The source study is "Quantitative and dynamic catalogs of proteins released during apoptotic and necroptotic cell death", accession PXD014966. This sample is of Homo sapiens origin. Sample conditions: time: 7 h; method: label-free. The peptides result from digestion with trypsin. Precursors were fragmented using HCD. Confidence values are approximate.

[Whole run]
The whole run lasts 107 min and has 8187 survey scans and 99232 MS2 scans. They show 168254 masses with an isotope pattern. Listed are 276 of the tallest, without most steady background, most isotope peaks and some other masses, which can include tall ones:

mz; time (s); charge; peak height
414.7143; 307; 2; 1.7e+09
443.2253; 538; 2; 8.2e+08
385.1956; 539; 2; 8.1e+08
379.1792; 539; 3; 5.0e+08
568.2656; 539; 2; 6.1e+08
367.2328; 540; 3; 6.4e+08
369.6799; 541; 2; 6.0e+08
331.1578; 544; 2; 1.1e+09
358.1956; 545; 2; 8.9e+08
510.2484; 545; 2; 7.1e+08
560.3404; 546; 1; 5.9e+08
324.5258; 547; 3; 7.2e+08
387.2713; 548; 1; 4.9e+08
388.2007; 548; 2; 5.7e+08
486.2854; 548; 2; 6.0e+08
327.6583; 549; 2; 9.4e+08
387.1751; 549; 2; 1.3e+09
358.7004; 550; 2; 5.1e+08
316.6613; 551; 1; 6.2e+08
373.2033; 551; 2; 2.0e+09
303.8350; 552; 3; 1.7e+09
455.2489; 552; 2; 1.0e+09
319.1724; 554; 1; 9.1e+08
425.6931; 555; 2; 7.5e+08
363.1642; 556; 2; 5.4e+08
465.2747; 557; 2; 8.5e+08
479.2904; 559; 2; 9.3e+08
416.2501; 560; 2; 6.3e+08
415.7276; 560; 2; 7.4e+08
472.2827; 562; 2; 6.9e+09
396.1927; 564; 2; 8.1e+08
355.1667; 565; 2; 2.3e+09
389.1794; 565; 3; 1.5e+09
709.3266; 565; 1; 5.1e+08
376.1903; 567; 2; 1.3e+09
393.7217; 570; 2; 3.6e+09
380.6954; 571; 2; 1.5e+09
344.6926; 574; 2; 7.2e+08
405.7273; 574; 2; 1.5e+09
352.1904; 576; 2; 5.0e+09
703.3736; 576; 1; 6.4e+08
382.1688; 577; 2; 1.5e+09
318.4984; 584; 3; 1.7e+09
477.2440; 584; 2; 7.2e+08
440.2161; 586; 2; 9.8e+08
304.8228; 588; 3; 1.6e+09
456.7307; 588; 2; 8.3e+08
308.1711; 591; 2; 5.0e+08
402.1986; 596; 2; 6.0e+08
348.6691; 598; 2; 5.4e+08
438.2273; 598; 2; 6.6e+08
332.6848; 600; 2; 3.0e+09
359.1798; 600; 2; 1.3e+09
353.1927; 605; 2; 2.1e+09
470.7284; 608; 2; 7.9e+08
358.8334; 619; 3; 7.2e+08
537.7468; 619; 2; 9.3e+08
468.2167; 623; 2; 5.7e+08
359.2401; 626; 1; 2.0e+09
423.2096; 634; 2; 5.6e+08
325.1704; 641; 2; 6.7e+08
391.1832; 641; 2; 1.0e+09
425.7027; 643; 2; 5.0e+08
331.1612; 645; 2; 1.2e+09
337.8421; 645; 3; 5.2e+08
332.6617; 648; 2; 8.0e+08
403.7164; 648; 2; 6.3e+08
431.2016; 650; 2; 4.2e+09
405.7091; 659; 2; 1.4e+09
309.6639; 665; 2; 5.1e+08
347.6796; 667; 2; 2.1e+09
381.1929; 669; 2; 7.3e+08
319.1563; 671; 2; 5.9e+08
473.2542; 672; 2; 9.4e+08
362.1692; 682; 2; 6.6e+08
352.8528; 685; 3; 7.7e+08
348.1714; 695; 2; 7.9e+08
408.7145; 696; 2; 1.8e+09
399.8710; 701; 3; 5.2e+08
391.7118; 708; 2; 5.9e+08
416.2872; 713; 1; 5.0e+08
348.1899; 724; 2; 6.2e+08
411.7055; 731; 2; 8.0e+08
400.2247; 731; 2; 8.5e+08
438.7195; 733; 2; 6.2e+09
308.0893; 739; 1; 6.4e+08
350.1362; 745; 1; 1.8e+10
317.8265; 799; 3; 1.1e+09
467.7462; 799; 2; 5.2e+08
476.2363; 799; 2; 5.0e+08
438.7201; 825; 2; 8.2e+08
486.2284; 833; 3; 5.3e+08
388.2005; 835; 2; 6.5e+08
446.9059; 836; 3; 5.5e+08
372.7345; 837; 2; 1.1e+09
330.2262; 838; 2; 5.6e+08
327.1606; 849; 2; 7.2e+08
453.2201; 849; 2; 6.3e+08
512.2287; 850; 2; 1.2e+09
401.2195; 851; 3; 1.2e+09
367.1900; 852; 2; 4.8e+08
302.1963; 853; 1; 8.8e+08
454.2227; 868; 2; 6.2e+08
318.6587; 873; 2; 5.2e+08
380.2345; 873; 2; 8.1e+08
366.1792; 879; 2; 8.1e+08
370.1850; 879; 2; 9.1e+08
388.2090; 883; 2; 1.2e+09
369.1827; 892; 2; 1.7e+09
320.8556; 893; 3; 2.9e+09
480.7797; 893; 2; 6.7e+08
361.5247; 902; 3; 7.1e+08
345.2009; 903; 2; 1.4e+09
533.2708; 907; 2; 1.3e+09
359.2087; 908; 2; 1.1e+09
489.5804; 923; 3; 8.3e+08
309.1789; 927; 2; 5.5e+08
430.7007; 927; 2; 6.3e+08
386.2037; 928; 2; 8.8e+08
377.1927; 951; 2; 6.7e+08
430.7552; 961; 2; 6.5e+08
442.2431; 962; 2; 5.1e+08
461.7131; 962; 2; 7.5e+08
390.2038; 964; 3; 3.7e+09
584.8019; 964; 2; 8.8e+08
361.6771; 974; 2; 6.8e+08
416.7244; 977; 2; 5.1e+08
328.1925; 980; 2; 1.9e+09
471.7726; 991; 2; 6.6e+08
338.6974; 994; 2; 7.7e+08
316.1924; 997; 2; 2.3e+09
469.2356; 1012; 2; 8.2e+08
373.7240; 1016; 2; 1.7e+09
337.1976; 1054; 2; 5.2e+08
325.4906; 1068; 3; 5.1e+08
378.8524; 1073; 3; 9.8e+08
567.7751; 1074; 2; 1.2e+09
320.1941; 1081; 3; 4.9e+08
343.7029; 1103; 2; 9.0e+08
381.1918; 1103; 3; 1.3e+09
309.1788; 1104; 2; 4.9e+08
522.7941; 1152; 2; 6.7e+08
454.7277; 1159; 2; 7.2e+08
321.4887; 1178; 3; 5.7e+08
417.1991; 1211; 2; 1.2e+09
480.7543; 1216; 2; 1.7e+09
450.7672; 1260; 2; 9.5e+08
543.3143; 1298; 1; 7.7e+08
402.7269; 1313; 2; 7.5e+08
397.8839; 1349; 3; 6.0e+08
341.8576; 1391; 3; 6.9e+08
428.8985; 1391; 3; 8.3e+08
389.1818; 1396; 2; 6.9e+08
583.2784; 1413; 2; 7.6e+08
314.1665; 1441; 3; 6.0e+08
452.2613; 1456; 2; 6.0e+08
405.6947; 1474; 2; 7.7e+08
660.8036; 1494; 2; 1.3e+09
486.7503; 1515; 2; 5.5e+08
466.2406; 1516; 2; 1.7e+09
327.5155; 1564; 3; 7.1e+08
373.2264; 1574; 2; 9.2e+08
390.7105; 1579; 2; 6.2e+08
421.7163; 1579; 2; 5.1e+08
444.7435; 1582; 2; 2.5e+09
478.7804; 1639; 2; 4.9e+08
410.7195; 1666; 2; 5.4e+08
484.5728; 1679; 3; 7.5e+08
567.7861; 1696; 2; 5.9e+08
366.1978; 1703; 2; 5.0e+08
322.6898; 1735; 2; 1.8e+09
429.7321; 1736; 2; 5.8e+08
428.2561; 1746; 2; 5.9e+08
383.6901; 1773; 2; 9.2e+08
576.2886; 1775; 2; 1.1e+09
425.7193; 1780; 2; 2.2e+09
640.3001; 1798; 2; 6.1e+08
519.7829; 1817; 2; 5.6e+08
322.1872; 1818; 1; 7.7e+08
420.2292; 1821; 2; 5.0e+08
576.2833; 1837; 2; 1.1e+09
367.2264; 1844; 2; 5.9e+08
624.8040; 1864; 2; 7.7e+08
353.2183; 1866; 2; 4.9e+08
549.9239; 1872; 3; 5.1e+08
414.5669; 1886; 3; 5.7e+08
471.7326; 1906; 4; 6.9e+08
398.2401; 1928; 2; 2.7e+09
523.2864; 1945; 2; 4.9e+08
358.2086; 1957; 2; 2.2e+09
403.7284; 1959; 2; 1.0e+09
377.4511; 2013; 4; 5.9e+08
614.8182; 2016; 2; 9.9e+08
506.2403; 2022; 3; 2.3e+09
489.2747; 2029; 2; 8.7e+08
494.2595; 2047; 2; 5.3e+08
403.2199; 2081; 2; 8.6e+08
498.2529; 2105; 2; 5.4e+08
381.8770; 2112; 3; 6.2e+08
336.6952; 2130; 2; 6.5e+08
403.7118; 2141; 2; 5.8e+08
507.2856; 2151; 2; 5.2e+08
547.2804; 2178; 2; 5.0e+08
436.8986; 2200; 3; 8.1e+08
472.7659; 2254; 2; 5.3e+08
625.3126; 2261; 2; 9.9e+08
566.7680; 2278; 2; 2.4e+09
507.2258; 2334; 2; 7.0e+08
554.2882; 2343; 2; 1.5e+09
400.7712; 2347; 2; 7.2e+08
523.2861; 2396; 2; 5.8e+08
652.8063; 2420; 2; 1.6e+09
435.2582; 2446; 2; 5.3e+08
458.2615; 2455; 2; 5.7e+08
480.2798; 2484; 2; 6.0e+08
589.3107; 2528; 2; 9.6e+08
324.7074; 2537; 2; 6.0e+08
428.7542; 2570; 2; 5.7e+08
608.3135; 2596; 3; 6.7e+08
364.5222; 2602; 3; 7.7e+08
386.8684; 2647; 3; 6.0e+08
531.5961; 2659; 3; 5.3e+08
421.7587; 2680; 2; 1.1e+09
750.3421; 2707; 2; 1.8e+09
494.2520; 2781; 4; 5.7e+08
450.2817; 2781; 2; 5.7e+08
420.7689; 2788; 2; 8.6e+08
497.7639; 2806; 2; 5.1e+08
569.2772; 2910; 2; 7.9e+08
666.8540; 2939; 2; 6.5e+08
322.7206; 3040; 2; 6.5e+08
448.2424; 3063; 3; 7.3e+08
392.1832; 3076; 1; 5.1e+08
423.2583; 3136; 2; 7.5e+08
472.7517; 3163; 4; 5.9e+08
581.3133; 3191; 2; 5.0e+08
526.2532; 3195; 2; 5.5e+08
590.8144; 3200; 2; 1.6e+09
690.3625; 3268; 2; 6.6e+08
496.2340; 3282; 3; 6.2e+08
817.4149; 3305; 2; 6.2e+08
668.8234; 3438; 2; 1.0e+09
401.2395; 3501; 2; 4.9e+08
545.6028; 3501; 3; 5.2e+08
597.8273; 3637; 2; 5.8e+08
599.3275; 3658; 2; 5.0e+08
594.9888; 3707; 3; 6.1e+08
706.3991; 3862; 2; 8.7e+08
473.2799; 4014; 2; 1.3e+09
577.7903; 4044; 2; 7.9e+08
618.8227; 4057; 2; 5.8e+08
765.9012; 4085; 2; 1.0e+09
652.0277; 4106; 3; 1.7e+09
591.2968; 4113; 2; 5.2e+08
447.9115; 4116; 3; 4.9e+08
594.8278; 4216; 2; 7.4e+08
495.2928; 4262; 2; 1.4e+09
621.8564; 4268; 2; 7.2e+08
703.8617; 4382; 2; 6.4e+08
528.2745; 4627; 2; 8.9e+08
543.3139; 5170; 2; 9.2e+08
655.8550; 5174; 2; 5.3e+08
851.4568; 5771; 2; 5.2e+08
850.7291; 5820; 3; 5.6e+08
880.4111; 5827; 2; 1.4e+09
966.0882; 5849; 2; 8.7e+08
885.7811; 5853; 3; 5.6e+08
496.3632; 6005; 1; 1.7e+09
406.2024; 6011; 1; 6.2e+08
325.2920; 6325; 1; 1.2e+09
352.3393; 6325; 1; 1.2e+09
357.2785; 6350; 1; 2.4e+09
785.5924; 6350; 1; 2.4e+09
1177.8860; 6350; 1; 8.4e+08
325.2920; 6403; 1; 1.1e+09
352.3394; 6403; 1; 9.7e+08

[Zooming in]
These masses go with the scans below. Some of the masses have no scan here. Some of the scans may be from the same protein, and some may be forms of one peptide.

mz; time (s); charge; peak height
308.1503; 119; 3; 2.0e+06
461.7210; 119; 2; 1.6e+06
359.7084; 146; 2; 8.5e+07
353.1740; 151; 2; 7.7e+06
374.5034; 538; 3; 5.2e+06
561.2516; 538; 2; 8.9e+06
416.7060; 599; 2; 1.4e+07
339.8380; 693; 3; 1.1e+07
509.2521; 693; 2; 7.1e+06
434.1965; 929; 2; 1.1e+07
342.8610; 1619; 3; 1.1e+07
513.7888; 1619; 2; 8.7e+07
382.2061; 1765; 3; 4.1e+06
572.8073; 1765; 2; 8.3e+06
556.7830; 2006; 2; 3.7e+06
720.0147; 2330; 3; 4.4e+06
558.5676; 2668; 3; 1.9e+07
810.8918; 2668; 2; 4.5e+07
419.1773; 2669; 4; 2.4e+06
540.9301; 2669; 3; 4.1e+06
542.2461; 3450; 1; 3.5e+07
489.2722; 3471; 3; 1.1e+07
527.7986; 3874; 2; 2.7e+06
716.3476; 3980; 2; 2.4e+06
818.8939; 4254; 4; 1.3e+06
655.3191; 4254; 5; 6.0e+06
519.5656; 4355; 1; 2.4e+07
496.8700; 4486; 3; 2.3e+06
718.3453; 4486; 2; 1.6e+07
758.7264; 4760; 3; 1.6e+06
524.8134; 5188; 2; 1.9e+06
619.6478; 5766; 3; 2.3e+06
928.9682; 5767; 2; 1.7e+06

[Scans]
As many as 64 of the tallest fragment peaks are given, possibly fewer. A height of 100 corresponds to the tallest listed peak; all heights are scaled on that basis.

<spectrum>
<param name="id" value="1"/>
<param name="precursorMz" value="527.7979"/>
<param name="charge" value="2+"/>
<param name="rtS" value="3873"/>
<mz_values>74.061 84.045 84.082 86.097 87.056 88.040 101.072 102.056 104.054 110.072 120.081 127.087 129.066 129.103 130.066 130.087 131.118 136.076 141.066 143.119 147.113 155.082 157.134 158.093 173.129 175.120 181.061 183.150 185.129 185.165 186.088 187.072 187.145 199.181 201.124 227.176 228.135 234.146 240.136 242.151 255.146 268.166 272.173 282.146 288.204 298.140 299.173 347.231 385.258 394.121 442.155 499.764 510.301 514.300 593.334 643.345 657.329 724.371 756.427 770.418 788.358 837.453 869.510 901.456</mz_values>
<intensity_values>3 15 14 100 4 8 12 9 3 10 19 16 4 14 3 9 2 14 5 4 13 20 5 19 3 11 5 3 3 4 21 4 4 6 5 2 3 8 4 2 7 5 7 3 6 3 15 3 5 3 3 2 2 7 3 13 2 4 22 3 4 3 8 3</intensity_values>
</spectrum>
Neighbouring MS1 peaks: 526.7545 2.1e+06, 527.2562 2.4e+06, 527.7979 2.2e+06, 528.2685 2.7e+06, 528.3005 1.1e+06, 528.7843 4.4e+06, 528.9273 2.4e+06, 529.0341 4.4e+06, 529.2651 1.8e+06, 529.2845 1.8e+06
Assignment: NAILEELPR
Estimated confidence: firm, 99%
Other candidates: -
Ions assigned: imm(L/I) (86.097); y6 (756.427); b2 (186.088); a2 (158.093); imm(E-H2O) (84.045); b3 (299.173); y5 (643.345); y1 (175.120); imm(E) (102.056); y7 (869.510); y2 (272.173); y2-NH3 (255.146); y4 (514.300); internal-IL-CO (199.181); y3 (385.258); internal-AI-CO (157.134); a1 (87.056); b3-NH3 (282.146); internal-AI (185.129); internal-IL (227.176)

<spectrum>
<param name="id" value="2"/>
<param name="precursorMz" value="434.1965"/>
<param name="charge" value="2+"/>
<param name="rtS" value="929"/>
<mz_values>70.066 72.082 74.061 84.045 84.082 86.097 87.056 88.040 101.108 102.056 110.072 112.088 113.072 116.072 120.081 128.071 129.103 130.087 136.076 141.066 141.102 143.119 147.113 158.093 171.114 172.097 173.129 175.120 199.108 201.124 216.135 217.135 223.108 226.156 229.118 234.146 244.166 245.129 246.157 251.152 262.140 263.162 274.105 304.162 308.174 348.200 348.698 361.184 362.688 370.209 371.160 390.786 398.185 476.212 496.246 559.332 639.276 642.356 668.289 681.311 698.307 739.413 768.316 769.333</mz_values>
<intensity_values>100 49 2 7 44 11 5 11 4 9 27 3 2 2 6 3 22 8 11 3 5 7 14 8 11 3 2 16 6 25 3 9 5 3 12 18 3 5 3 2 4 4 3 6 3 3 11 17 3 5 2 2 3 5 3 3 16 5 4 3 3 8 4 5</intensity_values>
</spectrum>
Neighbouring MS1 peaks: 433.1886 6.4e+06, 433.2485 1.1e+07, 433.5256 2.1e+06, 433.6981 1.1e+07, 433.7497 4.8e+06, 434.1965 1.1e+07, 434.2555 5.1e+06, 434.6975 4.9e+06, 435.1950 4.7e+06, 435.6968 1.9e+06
Assignment: VEYDGER
Estimated confidence: firm, 99%
Other candidates: -
Ions assigned: imm(V) (72.082); a2 (201.124); y3 (361.184); y5 (639.276); y1 (175.120); b2 (229.118); imm(Y) (136.076); imm(D) (88.040); imm(E) (102.056); y1-NH3 (158.093); imm(E-H2O) (84.045); y2 (304.162); y4 (476.212); y6 (768.316); imm(R-NH3) (112.088)

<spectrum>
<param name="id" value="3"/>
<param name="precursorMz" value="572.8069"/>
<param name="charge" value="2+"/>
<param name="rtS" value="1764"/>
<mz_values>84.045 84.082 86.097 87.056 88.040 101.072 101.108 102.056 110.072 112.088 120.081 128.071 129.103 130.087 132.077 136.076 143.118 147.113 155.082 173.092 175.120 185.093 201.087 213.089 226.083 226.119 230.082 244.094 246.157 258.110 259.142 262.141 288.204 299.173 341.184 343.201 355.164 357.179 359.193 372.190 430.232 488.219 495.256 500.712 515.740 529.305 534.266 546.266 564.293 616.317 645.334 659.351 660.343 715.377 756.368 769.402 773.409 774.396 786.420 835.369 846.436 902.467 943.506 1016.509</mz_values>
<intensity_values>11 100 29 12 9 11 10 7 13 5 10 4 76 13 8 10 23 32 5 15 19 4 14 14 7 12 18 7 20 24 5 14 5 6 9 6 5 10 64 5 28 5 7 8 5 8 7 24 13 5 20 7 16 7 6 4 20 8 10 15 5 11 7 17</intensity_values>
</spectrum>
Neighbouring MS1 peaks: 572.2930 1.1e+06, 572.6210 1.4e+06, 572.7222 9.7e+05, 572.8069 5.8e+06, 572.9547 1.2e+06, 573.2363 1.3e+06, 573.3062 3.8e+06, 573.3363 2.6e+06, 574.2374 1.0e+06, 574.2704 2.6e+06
Assignment: KNEIMVAPDK
Estimated confidence: firm, 99%
Other candidates: -
Ions assigned: imm(K-NH3) (84.082); y1-H2O (129.103); y3 (359.193); y1 (147.113); imm(L/I) (86.097); y4 (430.232); y9 (1016.509); y6 (660.343); y2 (262.141); y1-NH3 (130.087); precursor-NH3²⁺ (564.293); b2-NH3 (226.119); imm(N) (87.056); imm(E-H2O) (84.045); y8 (902.467); b7 (786.420); a1 (101.108); internal-NEI (357.179); imm(D) (88.040); y3-H2O (341.184); y5 (529.305); imm(E) (102.056); b6 (715.377); b3-NH3 (355.164); b3 (372.190); b5 (616.317); internal-NEIM (488.219); b7-NH3 (769.402)

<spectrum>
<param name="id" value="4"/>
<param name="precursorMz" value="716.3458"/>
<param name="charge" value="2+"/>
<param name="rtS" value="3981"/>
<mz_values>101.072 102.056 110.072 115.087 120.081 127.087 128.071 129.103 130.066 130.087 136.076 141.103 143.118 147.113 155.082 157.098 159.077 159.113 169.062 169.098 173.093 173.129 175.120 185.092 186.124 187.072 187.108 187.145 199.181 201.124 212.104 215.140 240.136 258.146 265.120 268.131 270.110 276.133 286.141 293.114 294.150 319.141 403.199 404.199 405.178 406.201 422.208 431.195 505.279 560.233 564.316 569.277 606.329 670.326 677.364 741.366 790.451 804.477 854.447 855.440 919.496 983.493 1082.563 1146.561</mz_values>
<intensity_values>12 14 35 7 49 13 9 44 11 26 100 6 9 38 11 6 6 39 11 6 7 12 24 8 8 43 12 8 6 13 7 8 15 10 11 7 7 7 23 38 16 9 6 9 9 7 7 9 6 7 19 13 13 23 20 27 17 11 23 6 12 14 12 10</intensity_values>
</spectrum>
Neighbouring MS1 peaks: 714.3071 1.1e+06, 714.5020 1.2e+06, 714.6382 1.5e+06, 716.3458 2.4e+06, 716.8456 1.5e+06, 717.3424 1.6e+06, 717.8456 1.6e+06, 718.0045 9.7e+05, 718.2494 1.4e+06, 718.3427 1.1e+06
Assignment: EGVYELATFQM(+15.99)K
Estimated confidence: firm, 99%
Other candidates: -
Ions assigned: imm(Y) (136.076); imm(F) (120.081); y1-H2O (129.103); b2 (187.072); y1 (147.113); internal-YE (293.114); y6 (741.366); y1-NH3 (130.087); y5 (670.326); y7 (854.447); b3 (286.141); y6-CH4SO (677.364); y7-CH4SO (790.451); y2 (294.150); a1 (102.056); y8 (983.493); y5-CH4SO (606.329); y4 (569.277); y8-CH4SO (919.496); imm(Q) (101.072); y9-CH4SO (1082.563); b2-H2O (169.062); internal-YE-CO (265.120); internal-AT-H2O (155.082); a3 (258.146); y9 (1146.561); y3-H2O (404.199); y3-NH3 (405.178); b4-H2O (431.195); b5-H2O (560.233); internal-FQ (276.133); b3-H2O (268.131); y3 (422.208); internal-AT (173.093); internal-YEL (406.201); y4-CH4SO (505.279); internal-GV (157.098); a2 (159.077)

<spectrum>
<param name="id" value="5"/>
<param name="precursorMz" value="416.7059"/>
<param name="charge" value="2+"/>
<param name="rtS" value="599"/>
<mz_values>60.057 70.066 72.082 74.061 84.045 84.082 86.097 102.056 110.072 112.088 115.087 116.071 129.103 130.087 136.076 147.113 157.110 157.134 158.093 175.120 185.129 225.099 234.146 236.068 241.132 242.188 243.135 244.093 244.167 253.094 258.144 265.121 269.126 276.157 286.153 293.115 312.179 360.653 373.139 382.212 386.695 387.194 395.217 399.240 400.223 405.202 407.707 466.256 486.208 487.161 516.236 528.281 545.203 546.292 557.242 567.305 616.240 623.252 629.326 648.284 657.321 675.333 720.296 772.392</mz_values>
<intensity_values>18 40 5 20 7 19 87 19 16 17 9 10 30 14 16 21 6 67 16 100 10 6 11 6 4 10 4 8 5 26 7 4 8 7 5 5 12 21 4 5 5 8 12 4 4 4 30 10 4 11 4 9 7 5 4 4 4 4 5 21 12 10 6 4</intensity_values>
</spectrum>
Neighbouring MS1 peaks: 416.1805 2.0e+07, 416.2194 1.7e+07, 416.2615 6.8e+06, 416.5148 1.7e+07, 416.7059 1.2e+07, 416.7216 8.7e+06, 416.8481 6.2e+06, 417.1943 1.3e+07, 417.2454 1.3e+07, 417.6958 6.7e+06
Assignment: AIDQEEK
Estimated confidence: good, 90%
Other candidates: -
Ions assigned: imm(L/I) (86.097); a2 (157.134); y1-H2O (129.103); y1 (147.113); y5 (648.284); imm(E) (102.056); imm(K-NH3) (84.082); y1-NH3 (130.087); b2 (185.129); y3-H2O (387.194); imm(E-H2O) (84.045); y2 (276.157); y2-H2O (258.144); internal-DQE (373.139); y4-NH3 (516.236); y3 (405.202)

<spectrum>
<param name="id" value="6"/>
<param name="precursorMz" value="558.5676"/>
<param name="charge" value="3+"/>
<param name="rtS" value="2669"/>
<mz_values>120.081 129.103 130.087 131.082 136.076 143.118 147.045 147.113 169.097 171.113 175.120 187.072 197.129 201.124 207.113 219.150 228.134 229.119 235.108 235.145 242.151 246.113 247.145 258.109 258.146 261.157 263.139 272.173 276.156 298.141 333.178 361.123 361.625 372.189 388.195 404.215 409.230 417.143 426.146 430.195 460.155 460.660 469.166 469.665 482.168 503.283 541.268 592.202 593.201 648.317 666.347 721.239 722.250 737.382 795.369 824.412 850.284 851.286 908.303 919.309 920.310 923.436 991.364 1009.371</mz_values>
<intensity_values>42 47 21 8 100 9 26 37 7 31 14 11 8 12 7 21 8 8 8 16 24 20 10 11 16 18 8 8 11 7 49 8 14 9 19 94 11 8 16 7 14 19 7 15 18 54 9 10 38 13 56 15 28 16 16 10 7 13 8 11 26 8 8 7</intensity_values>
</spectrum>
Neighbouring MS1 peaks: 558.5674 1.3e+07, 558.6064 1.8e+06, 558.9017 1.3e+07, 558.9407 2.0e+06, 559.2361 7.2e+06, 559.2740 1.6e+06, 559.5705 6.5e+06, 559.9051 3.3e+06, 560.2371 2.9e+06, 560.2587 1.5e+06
Assignment: LGAAPEEESAYVAGEK plus an iron(III) ion in place of three protons (+52.911 Da), site not determined
Estimated confidence: good, 90%
Other candidates: -
Ions assigned: imm(Y) (136.076); y4 (404.215); y6 (666.347); y5 (503.283); y3 (333.178); y1-H2O (129.103); y1 (147.113); b2 (171.113); b3 (242.151); y1-NH3 (130.087); y2-H2O (258.146); y7 (737.382); internal-YV-CO (235.145); b7 (721.239); y2 (276.156); b9-H2O (919.309); internal-AGE (258.109); internal-GE (187.072); b6 (592.202); y8 (824.412); a2 (143.118); internal-YV (263.139); internal-AY (235.108); internal-VAG (228.134); internal-AP (169.097); b8 (850.284); internal-AY-CO (207.113)

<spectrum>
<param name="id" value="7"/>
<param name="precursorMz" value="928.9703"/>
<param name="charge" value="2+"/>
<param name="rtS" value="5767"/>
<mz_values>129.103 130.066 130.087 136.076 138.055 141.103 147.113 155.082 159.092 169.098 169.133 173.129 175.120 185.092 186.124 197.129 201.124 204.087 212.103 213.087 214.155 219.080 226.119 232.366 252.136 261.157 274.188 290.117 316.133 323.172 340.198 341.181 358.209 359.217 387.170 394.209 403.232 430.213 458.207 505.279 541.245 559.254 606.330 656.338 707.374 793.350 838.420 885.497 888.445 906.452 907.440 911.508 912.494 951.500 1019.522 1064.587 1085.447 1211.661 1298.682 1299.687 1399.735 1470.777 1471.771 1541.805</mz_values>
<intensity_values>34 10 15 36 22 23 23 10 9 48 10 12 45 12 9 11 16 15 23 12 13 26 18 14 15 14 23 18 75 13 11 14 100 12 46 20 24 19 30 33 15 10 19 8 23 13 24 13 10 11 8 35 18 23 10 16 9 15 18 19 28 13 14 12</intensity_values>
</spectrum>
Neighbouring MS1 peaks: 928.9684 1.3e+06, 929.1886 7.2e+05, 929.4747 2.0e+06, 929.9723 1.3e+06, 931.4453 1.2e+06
Assignment: PAM(+15.99)AATSFILMTTFPNK
Estimated confidence: firm, 99%
Other candidates: -
Ions assigned: y3 (358.209); b3 (316.133); b2 (169.098); b4 (387.170); y1-H2O (129.103); y4 (505.279); b5 (458.207); y12 (1399.735); internal-AM(+15.99) (219.080); y7 (838.420); y1 (147.113); internal-PN (212.103); y8 (951.500); a2 (141.103); y6 (707.374); b5-CH4SO (394.209); y11 M+1 (1299.687); y5 (606.330); a5 (430.213); y11 (1298.682); internal-AM(+15.99)A (290.117); y9 (1064.587); y10 (1211.661); b6-H2O (541.245); b3-CH4SO (252.136); y1-NH3 (130.087); y13 M+1 (1471.771); y3-NH3 (341.181); y2 (261.157); b4-CH4SO (323.172); y13 (1470.777); b8 (793.350); y14 (1541.805); b9 (906.452); y3-H2O (340.198); b10 (1019.522); b6 (559.254); b9-H2O (888.445)

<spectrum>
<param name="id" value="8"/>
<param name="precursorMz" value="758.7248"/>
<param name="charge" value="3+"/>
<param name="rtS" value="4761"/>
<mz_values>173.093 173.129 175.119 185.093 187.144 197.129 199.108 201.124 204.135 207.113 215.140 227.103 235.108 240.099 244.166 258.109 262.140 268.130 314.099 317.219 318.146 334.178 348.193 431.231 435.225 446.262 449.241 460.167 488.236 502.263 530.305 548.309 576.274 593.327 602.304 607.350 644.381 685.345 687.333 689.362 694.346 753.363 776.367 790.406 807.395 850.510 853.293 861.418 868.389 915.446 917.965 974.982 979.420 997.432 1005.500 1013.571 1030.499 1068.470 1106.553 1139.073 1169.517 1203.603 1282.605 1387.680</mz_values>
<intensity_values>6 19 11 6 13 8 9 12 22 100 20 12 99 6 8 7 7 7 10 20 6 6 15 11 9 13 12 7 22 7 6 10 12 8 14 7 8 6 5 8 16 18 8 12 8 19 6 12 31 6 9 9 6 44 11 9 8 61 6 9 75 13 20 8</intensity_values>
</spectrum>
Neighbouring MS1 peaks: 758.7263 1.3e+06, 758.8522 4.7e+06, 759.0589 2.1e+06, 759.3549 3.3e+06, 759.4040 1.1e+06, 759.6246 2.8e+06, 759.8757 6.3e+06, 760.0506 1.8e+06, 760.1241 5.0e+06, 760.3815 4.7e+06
Assignment: ITSFVIPEPSPTSQTIQEGSR
Estimated confidence: firm, 99%
Other candidates: -
Ions assigned: b2 (215.140); y13²⁺ (694.346); y11²⁺ (602.304); y11 (1203.603); a2 (187.144); y7 (790.406); y5 (576.274); b4 (449.241); b4-H2O (431.231); y9 (1005.500); y1 (175.119); b5 (548.309); internal-TSFV (435.225); y15²⁺ (807.395); b2-H2O (197.129); y13 (1387.680); y6 (689.362); y10 (1106.553); y13-H2O²⁺ (685.345); internal-SFV (334.178)
Apparently also in the isolation window: SFLTAEDC(+57.02)FELGK, charge 2, m/z 758.85; its peaks: y2 (204.135); b2 (235.108); y3 (317.219); b3 (348.193); y4 (446.262); y5 (593.327); y6 (753.363); y7 (868.389); y8 (997.432); y9 (1068.470); y10 (1169.517); y11 (1282.605)

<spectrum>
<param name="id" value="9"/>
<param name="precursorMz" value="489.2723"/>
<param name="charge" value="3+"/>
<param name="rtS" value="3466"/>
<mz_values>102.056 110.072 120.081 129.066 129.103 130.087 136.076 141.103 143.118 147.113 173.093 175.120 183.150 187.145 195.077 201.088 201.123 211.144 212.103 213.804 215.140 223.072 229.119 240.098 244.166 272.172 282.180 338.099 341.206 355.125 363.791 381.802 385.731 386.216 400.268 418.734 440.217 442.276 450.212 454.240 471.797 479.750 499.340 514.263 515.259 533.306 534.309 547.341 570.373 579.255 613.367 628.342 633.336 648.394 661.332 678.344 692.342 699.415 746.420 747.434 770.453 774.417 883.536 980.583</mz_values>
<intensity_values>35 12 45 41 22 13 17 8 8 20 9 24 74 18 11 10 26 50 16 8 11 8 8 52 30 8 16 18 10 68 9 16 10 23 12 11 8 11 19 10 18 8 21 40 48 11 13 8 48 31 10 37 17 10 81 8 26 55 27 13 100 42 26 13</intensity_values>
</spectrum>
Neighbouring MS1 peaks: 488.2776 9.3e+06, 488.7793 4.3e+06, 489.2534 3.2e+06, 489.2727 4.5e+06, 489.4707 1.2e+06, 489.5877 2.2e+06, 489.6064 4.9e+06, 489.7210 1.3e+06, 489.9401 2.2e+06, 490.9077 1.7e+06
Assignment: EQDLPLAEAVRPK
Estimated confidence: firm, 99%
Other candidates: -
Ions assigned: y7 (770.453); b3-H2O (355.125); y6 (699.415); b2-H2O (240.098); y5 (570.373); a1 (102.056); y2 (244.166); y8 (883.536); y1-H2O (129.103); y4 (499.340); y1 (147.113); internal-PLA (282.180); y1-NH3 (130.087); y9 (980.583); y3 (400.268); y8²⁺ (442.276); y7²⁺ (385.731); y6-H2O²⁺ (341.206); y10²⁺ (547.341); b6-H2O (678.344)

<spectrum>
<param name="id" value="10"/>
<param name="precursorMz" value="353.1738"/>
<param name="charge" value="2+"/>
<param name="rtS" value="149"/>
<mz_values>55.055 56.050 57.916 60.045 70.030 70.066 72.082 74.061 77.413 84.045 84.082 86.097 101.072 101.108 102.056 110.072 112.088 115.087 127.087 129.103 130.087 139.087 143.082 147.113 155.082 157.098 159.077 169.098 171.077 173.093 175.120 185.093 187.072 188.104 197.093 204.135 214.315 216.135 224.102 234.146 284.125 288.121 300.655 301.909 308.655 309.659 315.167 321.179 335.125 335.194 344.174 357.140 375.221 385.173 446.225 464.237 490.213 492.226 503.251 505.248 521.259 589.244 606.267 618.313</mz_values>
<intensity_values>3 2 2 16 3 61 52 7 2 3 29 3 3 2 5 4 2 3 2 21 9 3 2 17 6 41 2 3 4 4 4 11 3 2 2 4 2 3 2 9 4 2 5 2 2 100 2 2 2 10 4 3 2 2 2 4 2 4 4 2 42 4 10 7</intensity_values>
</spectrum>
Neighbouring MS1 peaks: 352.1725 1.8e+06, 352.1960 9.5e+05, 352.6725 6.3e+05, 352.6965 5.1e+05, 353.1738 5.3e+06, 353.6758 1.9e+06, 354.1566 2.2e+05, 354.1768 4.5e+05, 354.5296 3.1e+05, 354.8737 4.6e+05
Assignment: SPGETSK
Estimated confidence: firm, 99%
Other candidates: -
Ions assigned: y6²⁺ (309.659); imm(P) (70.066); y5 (521.259); a2 (157.098); imm(K-NH3) (84.082); y1-H2O (129.103); y1 (147.113); a1 (60.045); b2 (185.093); y3 (335.194); y2 (234.146); y1-NH3 (130.087); imm(T) (74.061); y6 (618.313); internal-PG (155.082); imm(E) (102.056); y6-H2O²⁺ (300.655); y5-H2O (503.251); precursor-H2O²⁺ (344.174); y4 (464.237); internal-PGE (284.125); imm(E-H2O) (84.045); y2-H2O (216.135); internal-GE (187.072); y4-H2O (446.225); internal-PG-CO (127.087); b3-H2O (224.102); internal-GET (288.121); internal-PGET (385.173); internal-GE-CO (159.077); imm(K) (101.108)

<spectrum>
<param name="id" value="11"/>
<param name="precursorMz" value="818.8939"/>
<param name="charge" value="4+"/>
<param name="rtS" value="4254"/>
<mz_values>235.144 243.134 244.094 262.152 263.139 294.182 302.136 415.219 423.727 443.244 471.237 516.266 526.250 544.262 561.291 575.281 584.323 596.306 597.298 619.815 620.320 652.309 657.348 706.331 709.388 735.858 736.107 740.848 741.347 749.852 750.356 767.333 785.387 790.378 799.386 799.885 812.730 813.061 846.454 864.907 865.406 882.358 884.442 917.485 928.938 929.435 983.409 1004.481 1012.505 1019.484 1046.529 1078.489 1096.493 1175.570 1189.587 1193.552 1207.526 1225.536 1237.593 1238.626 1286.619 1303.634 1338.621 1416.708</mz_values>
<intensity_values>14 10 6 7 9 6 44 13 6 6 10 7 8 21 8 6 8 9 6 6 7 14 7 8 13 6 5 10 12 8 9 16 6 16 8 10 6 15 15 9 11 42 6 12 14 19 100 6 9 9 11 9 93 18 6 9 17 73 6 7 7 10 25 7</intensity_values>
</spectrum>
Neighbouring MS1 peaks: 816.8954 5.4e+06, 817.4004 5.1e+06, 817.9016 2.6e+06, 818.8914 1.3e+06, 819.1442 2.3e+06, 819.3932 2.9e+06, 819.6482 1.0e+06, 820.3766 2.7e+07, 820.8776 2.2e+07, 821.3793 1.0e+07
Assignment: VYAHIYHQHFDSVMQLQEEAHLNTSFK
Estimated confidence: firm, 99%
Other candidates: -
Ions assigned: internal-DSV (302.136); b15²⁺ M+1 (929.435); y10 (1175.570); b13-H2O²⁺ (790.378); y7 (846.454); a2 (235.144); y11²⁺ (652.309); b15²⁺ (928.938); y6 (709.388); y7-NH3²⁺ (415.219); y8 (917.485); b12-NH3²⁺ (741.347); y9 (1046.529); b14²⁺ M+1 (865.406); b4 (471.237); b12-H2O²⁺ (740.848); y11 (1303.634); b13²⁺ M+1 (799.885); b8 (1012.505); y5 (596.306); b14²⁺ (864.907); b12²⁺ M+1 (750.356); b2 (263.139); b5 (584.323); b12²⁺ (749.852); b11²⁺ (706.331); b13²⁺ (799.386); y11-NH3 (1286.619); y12 (1416.708); y7²⁺ (423.727); b9²⁺ (575.281); b7 (884.442); y2 (294.182); a4 (443.244)

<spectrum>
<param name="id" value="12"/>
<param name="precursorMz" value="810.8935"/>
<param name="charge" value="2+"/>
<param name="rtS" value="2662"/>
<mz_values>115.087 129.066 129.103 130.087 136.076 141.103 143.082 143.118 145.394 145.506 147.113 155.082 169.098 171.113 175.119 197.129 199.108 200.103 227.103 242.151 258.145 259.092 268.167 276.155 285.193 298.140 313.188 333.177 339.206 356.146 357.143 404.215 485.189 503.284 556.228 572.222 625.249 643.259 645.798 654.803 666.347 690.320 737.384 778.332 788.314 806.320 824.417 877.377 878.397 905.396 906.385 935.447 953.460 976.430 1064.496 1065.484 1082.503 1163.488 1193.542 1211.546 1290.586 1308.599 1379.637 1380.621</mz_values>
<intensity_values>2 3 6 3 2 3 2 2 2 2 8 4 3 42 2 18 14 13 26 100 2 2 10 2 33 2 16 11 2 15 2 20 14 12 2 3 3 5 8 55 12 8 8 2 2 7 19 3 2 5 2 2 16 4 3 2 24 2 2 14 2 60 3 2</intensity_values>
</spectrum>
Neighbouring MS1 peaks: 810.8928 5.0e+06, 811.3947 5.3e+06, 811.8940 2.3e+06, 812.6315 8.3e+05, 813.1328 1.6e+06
Against scan 6, the neutral mass is about 52.91 Da lighter. Shared peaks include scan 6's y1, y2, y3, y4, y5, y6, y7 and y8.
Assignment: LGAAPEEESAYVAGEK
Estimated confidence: firm, 99%
Other candidates: -
Ions assigned: b3 (242.151); y12 (1308.599); y12²⁺ (654.803); b2 (171.113); a4 (285.193); internal-PE (227.103); y10 (1082.503); y4 (404.215); y8 (824.417); y9 (953.460); b4 (313.188); internal-PEE (356.146); y11 (1211.546); internal-PEEE (485.189); internal-PE-CO (199.108); internal-GAA (200.103); y6 (666.347); y5 (503.284); y3 (333.177); y7 (737.384); y12-H2O²⁺ (645.798); y1 (147.113); y13²⁺ (690.320); y1-H2O (129.103); internal-PEEESA (643.259); internal-AP (169.098); internal-GA (129.066); y10-H2O (1064.496); y1-NH3 (130.087); internal-AP-CO (141.103); y13 (1379.637); internal-PEEES (572.222); internal-EE (259.092); a2 (143.118); internal-APE (298.140); imm(Y) (136.076); y11-H2O (1193.542); internal-AA-CO (115.087); y2 (276.155); y12-H2O (1290.586); y9-H2O (935.447); y10-NH3 (1065.484); y2-H2O (258.145); internal-AA (143.082)

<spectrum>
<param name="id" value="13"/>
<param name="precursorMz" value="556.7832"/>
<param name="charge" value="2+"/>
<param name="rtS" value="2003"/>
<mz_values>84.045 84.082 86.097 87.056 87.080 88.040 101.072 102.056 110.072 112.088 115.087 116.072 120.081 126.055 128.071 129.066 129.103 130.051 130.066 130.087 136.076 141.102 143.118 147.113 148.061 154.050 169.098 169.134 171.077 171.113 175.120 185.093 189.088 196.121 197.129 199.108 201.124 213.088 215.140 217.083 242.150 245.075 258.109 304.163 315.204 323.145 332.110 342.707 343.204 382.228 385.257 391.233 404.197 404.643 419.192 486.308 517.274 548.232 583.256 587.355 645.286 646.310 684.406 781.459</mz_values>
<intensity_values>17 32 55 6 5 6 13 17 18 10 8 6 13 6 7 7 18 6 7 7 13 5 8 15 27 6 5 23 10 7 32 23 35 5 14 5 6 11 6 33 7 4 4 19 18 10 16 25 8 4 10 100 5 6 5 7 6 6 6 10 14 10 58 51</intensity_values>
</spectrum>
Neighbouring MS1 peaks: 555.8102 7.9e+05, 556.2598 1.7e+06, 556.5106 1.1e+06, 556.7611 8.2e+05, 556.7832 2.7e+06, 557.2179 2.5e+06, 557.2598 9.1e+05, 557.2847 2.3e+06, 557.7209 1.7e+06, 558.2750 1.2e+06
Assignment: SEDPPTTPIR
Estimated confidence: firm, 99%
Other candidates: -
Ions assigned: y7²⁺ (391.233); y6 (684.406); imm(L/I) (86.097); y7 (781.459); a2 (189.088); b2 (217.083); y1 (175.120); y6²⁺ (342.707); internal-DP-CO (185.093); imm(E-H2O) (84.045); imm(E) (102.056); b3 (332.110); internal-DP (213.088); y5 (587.355); imm(R-NH3) (112.088); y3 (385.257); internal-PT-CO (171.113); y4 (486.308); imm(D) (88.040); internal-PT (199.108); y7-H2O²⁺ (382.228)

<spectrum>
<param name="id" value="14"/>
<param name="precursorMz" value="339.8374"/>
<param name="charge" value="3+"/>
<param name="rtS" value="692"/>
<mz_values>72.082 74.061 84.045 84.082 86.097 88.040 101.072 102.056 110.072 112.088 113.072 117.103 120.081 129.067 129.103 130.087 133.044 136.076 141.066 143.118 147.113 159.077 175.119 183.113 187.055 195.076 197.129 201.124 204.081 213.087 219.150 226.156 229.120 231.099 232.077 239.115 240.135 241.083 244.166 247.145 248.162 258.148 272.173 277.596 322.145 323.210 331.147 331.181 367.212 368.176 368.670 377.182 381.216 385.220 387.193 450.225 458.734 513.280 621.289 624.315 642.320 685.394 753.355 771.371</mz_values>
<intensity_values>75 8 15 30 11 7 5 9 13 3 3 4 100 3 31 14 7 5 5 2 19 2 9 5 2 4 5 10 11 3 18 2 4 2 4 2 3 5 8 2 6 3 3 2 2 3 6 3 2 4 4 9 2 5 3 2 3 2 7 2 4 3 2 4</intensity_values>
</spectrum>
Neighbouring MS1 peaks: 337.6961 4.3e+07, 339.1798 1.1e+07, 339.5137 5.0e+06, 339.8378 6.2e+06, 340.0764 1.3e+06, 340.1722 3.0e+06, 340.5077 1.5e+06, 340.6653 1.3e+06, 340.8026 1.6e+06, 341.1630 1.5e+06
Assignment: FVEEQHTK
Estimated confidence: firm, 99%
Other candidates: -
Ions assigned: imm(F) (120.081); imm(V) (72.082); y1-H2O (129.103); imm(K-NH3) (84.082); y1 (147.113); a2 (219.150); imm(E-H2O) (84.045); y1-NH3 (130.087); imm(H) (110.072); internal-VE-CO (201.124); imm(E) (102.056); y6-H2O²⁺ (377.182); y1²⁺ (74.061); y2 (248.162); imm(Q) (101.072); y3 (385.220); y5 (642.320); internal-VE (229.120); y6 (771.371); b2 (247.145); y6-H2O (753.355); y3-H2O (367.212); y4 (513.280); y5-H2O (624.315); internal-HT (239.115)

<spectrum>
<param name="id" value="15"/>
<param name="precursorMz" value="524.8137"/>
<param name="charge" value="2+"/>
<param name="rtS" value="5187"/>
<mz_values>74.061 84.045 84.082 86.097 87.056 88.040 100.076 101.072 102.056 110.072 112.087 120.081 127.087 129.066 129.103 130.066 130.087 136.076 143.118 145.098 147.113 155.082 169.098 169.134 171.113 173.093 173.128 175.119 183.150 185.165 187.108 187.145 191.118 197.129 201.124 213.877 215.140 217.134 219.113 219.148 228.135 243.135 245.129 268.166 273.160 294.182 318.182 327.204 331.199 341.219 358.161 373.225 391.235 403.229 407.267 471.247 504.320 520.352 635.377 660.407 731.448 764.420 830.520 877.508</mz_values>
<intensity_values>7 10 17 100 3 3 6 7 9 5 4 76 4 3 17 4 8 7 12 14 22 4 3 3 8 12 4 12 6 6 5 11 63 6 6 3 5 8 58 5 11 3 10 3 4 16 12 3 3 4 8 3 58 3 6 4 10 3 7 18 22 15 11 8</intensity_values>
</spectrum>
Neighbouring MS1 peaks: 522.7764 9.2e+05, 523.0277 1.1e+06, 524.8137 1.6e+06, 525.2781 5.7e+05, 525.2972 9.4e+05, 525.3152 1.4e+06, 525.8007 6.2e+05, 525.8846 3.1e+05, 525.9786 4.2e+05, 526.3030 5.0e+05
Assignment: AFVAGVLPFK
Estimated confidence: firm, 99%
Other candidates: -
Ions assigned: imm(L/I) (86.097); imm(F) (120.081); a2 (191.118); y3 (391.235); b2 (219.113); y1 (147.113); y7 (731.448); y6 (660.407); y1-H2O (129.103); imm(K-NH3) (84.082); y2 (294.182); internal-VA-CO (143.118); b3 (318.182); y8 (830.520); internal-VAG (228.135); internal-PF (245.129); y4 (504.320); internal-VA (171.113); y1-NH3 (130.087); internal-PF-CO (217.134); internal-AG-CO (101.072); internal-AGVL (341.219); internal-VAGV (327.204); y3-H2O (373.225); internal-AG (129.066)

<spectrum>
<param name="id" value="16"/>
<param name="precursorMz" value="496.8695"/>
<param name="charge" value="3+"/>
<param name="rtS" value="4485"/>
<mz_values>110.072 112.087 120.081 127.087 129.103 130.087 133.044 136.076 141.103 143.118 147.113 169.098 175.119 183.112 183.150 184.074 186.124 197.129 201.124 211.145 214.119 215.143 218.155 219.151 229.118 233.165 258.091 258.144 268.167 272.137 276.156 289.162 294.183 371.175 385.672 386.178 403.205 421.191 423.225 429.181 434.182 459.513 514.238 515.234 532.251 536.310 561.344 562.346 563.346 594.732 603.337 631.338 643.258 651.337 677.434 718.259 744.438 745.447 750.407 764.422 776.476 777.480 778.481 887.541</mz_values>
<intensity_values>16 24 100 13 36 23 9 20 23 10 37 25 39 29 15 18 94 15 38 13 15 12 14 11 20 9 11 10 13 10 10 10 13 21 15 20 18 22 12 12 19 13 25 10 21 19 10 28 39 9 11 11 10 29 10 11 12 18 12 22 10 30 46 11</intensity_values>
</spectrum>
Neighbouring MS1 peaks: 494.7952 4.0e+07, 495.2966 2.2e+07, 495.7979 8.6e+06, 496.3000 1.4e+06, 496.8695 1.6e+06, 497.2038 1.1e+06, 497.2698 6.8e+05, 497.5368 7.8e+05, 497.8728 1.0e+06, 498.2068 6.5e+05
Assignment: LPC(+57.02)IFIC(+57.02)ENNR with an iron(III) ion in place of three protons (+52.911 Da) (unlocalised)
Estimated confidence: fair, 75%
Other candidates: -
Ions assigned: imm(F) (120.081); y1 (175.119); imm(R-NH3) (112.087); b3 (371.175); y3-NH3 (386.178); y3 (403.205); a2 (183.150); b2 (211.145); y2-NH3 (272.137); y2 (289.162); imm(C(cam)) (133.044)

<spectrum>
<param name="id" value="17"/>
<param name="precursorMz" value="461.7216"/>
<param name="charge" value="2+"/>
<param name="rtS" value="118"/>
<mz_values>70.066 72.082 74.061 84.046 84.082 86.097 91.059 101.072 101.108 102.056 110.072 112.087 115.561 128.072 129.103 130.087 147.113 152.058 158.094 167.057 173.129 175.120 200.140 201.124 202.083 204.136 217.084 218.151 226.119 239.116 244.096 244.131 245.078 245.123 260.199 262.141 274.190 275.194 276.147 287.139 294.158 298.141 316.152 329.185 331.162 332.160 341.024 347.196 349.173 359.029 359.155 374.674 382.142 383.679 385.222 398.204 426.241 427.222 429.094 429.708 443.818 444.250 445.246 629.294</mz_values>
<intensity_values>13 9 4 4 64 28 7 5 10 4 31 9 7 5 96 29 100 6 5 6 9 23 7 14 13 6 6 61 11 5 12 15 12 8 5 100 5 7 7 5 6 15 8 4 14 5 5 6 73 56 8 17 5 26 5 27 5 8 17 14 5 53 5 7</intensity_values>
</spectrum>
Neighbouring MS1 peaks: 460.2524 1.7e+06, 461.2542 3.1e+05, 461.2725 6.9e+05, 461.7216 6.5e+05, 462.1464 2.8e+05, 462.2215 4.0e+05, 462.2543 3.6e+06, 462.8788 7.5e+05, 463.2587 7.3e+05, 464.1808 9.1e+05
Assignment: GVHEDTHK
Estimated confidence: firm, 99%
Other candidates: -
Ions assigned: y1 (147.113); a2 (129.103); imm(K-NH3) (84.082); imm(H) (110.072); y1-NH3 (130.087); y6²⁺ (383.679); y6-H2O²⁺ (374.674); imm(K) (101.108); imm(V) (72.082); y5 (629.294); b3-H2O (276.147); b3 (294.158); internal-HED (382.142); y3 (385.222); imm(E-H2O) (84.046); imm(T) (74.061); imm(E) (102.056)

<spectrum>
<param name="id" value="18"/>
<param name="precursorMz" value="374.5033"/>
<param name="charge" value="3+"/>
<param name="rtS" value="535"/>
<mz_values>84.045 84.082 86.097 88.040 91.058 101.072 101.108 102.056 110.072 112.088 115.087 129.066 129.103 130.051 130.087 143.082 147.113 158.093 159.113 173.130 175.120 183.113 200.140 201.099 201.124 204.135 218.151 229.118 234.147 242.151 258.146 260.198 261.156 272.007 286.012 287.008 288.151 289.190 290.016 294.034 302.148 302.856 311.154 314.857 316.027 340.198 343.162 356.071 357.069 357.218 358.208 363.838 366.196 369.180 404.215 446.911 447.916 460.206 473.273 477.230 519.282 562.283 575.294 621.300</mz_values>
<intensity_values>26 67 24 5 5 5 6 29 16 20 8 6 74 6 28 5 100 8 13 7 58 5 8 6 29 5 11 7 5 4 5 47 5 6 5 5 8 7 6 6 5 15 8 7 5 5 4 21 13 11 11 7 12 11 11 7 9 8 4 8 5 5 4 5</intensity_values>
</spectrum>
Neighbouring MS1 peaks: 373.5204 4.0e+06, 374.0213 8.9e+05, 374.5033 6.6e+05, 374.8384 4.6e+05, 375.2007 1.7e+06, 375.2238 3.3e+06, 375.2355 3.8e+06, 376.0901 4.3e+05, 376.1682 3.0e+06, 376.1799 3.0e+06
Assignment: KSEDEEDAAK
Estimated confidence: firm, 99%
Other candidates: -
Ions assigned: y1 (147.113); y1-H2O (129.103); imm(K-NH3) (84.082); imm(E) (102.056); y2-NH3 (201.124); y1-NH3 (130.087); imm(E-H2O) (84.045); y4 (404.215); y2 (218.151); y2-H2O (200.140); b4 (460.206); y3 (289.190); a1 (101.108); imm(D) (88.040)

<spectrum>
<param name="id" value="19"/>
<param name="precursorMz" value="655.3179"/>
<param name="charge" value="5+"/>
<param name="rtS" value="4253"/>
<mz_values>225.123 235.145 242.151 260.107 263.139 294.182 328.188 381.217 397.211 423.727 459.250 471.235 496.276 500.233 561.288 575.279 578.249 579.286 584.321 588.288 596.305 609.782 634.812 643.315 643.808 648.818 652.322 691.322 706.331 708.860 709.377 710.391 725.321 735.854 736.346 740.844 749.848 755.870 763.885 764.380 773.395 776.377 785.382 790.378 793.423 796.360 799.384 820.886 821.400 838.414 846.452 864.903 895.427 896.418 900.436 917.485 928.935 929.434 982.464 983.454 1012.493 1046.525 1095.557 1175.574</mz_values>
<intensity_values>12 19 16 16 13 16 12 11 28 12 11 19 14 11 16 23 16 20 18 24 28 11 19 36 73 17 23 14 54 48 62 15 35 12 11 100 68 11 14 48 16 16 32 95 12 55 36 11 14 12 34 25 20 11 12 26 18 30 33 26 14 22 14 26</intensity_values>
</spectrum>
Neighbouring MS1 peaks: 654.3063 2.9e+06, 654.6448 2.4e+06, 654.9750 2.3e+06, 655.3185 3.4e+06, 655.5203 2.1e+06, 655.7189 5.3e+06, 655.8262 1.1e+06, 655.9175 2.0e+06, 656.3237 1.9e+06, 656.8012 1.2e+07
Same neutral mass as scan 11, in a different charge state and at about the same time. The peaks in common include that scan's y2, y5, y7, y7²⁺, y8, y9, y10 and y11²⁺.
Assignment: VYAHIYHQHFDSVMQLQEEAHLNTSFK
Estimated confidence: firm, 99%
Other candidates: -
Ions assigned: b12-H2O²⁺ (740.844); b13-H2O²⁺ (790.378); y11-NH3²⁺ (643.808); b12²⁺ (749.848); b11²⁺ (706.331); y12²⁺ (708.860); y13-NH3²⁺ (764.380); y11-H2O²⁺ (643.315); b13²⁺ (799.384); y7 (846.452); b15²⁺ M+1 (929.434); y5 (596.305); y10 (1175.574); y8 (917.485); b14²⁺ (864.903); y10²⁺ (588.288); b9²⁺ (575.279); y11²⁺ (652.322); y9 (1046.525); y5-NH3 (579.286); a2 (235.145); b4 (471.235); b5 (584.321); b15²⁺ (928.935); b10²⁺ (648.818); internal-QL (242.151); internal-MQ (260.107); y2 (294.182); b8 (1012.493); y13-H2O²⁺ (763.885); b2 (263.139); y14²⁺ (838.414); y7²⁺ (423.727); b12³⁺ (500.233); y3 (381.217); y8²⁺ (459.250)
Apparently also in the isolation window: DVLSVAFSSDNR, charge 2, m/z 655.32; its peaks: b3 (328.188); y6 (725.321); y7 (796.360); y8 (895.427); y9 (982.464)

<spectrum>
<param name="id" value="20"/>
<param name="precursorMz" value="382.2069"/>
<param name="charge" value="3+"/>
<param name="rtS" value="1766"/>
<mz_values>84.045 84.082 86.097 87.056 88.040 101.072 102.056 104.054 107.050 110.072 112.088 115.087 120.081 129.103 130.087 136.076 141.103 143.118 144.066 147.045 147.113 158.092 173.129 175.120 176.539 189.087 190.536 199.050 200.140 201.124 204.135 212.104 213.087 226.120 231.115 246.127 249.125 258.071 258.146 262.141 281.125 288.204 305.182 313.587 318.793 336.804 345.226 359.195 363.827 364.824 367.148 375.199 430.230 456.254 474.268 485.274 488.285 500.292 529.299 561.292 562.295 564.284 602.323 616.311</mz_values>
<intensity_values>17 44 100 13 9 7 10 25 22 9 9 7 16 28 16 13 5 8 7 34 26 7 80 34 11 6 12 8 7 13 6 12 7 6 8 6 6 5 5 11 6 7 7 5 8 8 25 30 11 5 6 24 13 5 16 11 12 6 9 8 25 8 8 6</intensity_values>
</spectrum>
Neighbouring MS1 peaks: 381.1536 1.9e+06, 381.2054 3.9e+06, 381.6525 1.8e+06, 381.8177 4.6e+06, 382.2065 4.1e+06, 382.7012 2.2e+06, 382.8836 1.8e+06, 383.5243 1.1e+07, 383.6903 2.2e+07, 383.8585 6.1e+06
Same neutral mass as scan 3, in a different charge state and at about the same time. The peaks in common include scan 3's b5, y1, y2, y3, y4 and y5.
Assignment: KNEIMVAPDK
Estimated confidence: firm, 99%
Other candidates: -
Ions assigned: imm(L/I) (86.097); imm(K-NH3) (84.082); y3 (359.195); y1-H2O (129.103); y1 (147.113); imm(M) (104.054); imm(E-H2O) (84.045); y1-NH3 (130.087); y4 (430.230); imm(N) (87.056); y2 (262.141); b4 (485.274); imm(E) (102.056); imm(D) (88.040); y5 (529.299); b5 (616.311); b2-NH3 (226.120)

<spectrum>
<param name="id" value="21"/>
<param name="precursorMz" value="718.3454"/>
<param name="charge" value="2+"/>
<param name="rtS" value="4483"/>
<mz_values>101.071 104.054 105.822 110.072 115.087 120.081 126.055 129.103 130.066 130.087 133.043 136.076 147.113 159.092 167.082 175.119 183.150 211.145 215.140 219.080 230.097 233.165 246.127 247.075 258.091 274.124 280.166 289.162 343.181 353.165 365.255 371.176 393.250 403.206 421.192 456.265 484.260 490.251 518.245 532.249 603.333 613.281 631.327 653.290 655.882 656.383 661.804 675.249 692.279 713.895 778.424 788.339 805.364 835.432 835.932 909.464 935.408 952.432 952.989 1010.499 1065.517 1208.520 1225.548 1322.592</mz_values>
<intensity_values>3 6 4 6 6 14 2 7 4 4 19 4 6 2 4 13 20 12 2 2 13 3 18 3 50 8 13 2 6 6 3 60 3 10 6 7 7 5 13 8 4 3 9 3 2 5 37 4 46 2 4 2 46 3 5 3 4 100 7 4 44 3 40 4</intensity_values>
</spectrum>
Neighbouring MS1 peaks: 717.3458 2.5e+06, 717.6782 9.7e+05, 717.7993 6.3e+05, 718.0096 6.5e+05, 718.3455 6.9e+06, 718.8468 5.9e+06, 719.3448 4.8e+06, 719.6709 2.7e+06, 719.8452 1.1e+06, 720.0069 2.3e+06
Assignment: LPC(+57.02)IFIC(+57.02)ENNR
Estimated confidence: firm, 99%
Other candidates: -
Ions assigned: y7 (952.432); b3 (371.176); internal-PC(+57.02) (258.091); y5 (692.279); y6 (805.364); y8 (1065.517); y9 (1225.548); y10²⁺ (661.804); a2 (183.150); imm(C(cam)) (133.043); internal-C(+57.02)I-CO (246.127); imm(F) (120.081); internal-PC(+57.02)-CO (230.097); internal-PC(+57.02)IF (518.245); y1 (175.119); b2 (211.145); y3 (403.206); b5 (631.327); internal-C(+57.02)I (274.124); y4 (532.249); a4 (456.265); b4 (484.260); internal-C(+57.02)IF (421.192); b3-H2O (353.165); a3 (343.181); y10 (1322.592); a5 (603.333); y7-NH3 (935.408); y5-NH3 (675.249); y9-NH3 (1208.520); y9²⁺ (613.281); y10-NH3²⁺ (653.290); y2 (289.162); y6-NH3 (788.339)

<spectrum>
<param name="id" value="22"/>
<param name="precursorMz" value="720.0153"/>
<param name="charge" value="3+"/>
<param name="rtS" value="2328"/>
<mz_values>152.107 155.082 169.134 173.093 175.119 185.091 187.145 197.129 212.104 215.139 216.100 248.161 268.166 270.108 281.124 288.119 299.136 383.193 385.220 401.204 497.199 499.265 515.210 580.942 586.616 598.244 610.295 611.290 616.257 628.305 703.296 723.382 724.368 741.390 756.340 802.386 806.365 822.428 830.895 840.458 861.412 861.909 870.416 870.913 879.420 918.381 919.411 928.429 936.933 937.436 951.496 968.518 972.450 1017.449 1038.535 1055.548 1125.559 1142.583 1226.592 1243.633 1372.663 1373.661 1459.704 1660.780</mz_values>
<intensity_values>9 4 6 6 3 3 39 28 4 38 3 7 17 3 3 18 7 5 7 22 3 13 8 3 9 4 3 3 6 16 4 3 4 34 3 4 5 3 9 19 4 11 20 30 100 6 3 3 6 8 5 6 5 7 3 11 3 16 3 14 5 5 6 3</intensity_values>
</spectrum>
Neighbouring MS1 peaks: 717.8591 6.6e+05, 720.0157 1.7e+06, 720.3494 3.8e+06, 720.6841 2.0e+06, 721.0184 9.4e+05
Assignment: LTADPGGSSETSSQVLENHTK
Estimated confidence: firm, 99%
Other candidates: -
Ions assigned: y17²⁺ (879.420); a2 (187.145); b2 (215.139); y6 (741.390); y17-NH3²⁺ (870.913); b2-H2O (197.129); b4 (401.204); y17-H2O²⁺ (870.416); y7 (840.458); internal-TAD (288.119); b3-H2O (268.166); y5 (628.305); y10 (1142.583); y11 (1243.633); y4 (499.265); y9 (1055.548); y16²⁺ (830.895); y18²⁺ M+1 (937.436); internal-PGGSSE (515.210); y3 (385.220); y2 (248.161); internal-PGGS (299.136); y8 (968.518); internal-TA (173.093); y13 (1459.704); y18²⁺ (936.933); y12 M+1 (1373.661); b4-H2O (383.193); y8-NH3 (951.496); y19²⁺ (972.450); y12 (1372.663); y15²⁺ (802.386); internal-PG (155.082); internal-PGG (212.104); y6-NH3 (724.368); y18-NH3²⁺ (928.429); y11-NH3 (1226.592); y6-H2O (723.382); y5-H2O (610.295); internal-SQ (216.100); y16 (1660.780); internal-DPG (270.108); y10-NH3 (1125.559)

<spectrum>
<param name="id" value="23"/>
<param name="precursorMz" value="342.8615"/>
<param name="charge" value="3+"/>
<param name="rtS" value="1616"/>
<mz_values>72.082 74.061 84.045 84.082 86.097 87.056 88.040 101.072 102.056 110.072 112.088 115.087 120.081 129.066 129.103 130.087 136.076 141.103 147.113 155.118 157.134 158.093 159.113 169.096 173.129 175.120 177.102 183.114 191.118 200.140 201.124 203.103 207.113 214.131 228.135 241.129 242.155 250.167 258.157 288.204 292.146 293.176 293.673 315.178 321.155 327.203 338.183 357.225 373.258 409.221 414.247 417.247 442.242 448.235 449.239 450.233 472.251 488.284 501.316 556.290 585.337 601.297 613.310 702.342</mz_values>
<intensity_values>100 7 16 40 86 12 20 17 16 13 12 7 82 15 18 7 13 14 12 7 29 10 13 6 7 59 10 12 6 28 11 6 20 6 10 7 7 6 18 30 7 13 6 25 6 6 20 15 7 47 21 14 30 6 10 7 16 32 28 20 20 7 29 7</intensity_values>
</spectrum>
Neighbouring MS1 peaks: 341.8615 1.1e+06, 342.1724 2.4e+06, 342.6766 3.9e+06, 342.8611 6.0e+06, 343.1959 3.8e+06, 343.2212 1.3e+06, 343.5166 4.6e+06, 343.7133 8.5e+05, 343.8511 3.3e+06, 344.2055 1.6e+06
Assignment: RGEVPAELR
Estimated confidence: firm, 99%
Other candidates: -
Ions assigned: imm(V) (72.082); imm(L/I) (86.097); y1 (175.120); y4 (488.284); b4 (442.242); y2 (288.204); a3 (315.178); a4 (414.247); y5 (585.337); imm(E-H2O) (84.045); imm(E) (102.056); y3 (417.247); y5²⁺ (293.176); imm(R-NH3) (112.088); y1-NH3 (158.093); b2 (214.131)

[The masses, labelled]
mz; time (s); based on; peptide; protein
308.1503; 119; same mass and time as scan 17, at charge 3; GVHEDTHK; XPC
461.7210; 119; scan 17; GVHEDTHK; XPC
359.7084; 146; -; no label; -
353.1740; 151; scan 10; SPGETSK; NSFL1C
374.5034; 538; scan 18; KSEDEEDAAK; RTCA
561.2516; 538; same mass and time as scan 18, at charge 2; KSEDEEDAAK; RTCA
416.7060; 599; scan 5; AIDQEEK; LPCAT1
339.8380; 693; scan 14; FVEEQHTK; SYAP1
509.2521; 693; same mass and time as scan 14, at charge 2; FVEEQHTK; SYAP1
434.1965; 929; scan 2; VEYDGER; PLK1
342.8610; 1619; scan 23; RGEVPAELR; NSFL1C
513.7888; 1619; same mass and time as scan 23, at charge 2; RGEVPAELR; NSFL1C
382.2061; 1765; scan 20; KNEIMVAPDK; DYNLRB1
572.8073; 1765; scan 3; KNEIMVAPDK; DYNLRB1
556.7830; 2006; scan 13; SEDPPTTPIR; TP53BP1
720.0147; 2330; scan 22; LTADPGGSSETSSQVLENHTK; XPC
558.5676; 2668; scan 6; LGAAPEEESAYVAGEK, carrying an iron(III) ion in place of three protons (+52.911 Da) at an undetermined site; NSFL1C
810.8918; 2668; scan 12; LGAAPEEESAYVAGEK; NSFL1C
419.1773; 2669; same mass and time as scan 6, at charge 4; LGAAPEEESAYVAGEK with an iron(III) ion in place of three protons (+52.911 Da) (unlocalised); NSFL1C
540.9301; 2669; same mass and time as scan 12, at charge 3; LGAAPEEESAYVAGEK; NSFL1C
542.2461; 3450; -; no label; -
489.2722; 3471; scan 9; EQDLPLAEAVRPK; SYAP1
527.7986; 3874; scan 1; NAILEELPR; DOP1B
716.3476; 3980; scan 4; EGVYELATFQM(+15.99)K; NIPSNAP3A
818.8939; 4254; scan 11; VYAHIYHQHFDSVMQLQEEAHLNTSFK; MOB1A
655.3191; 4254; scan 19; VYAHIYHQHFDSVMQLQEEAHLNTSFK; MOB1A
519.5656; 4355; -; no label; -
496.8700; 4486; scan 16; LPC(+57.02)IFIC(+57.02)ENNR and an iron(III) ion in place of three protons (+52.911 Da), position not fixed by the fragments (uncertain); PDHA1, if the peptide is right
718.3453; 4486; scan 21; LPC(+57.02)IFIC(+57.02)ENNR; PDHA1
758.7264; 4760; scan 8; ITSFVIPEPSPTSQTIQEGSR; EIF2D
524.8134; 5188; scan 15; AFVAGVLPFK; RTCA
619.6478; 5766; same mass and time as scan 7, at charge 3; PAM(+15.99)AATSFILMTTFPNK; NSFL1C
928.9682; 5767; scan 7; PAM(+15.99)AATSFILMTTFPNK; NSFL1C

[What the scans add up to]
- Scans 6, 7, 10, 12 and 23: 4 peptides of NSFL1 cofactor p47 (NSFL1C, Q9UNZ2). These scans cover residues 140-146, 157-172, 215-223 and 330-346 of its 370 residues.
- Scans 9 and 14: 2 peptides of Synapse-associated protein 1 (SYAP1, Q96A49). These scans cover residues 111-118 and 235-247 of its 352 residues.
- Scans 15 and 18: 2 peptides of RNA 3'-terminal phosphate cyclase (RTCA, O00442). These scans cover residues 196-205 and 340-349 of its 366 residues.
- Scans 17 and 22: 2 peptides of DNA repair protein complementing XP-C cells (XPC, Q01831). These scans cover residues 200-207 and 339-359 of its 940 residues.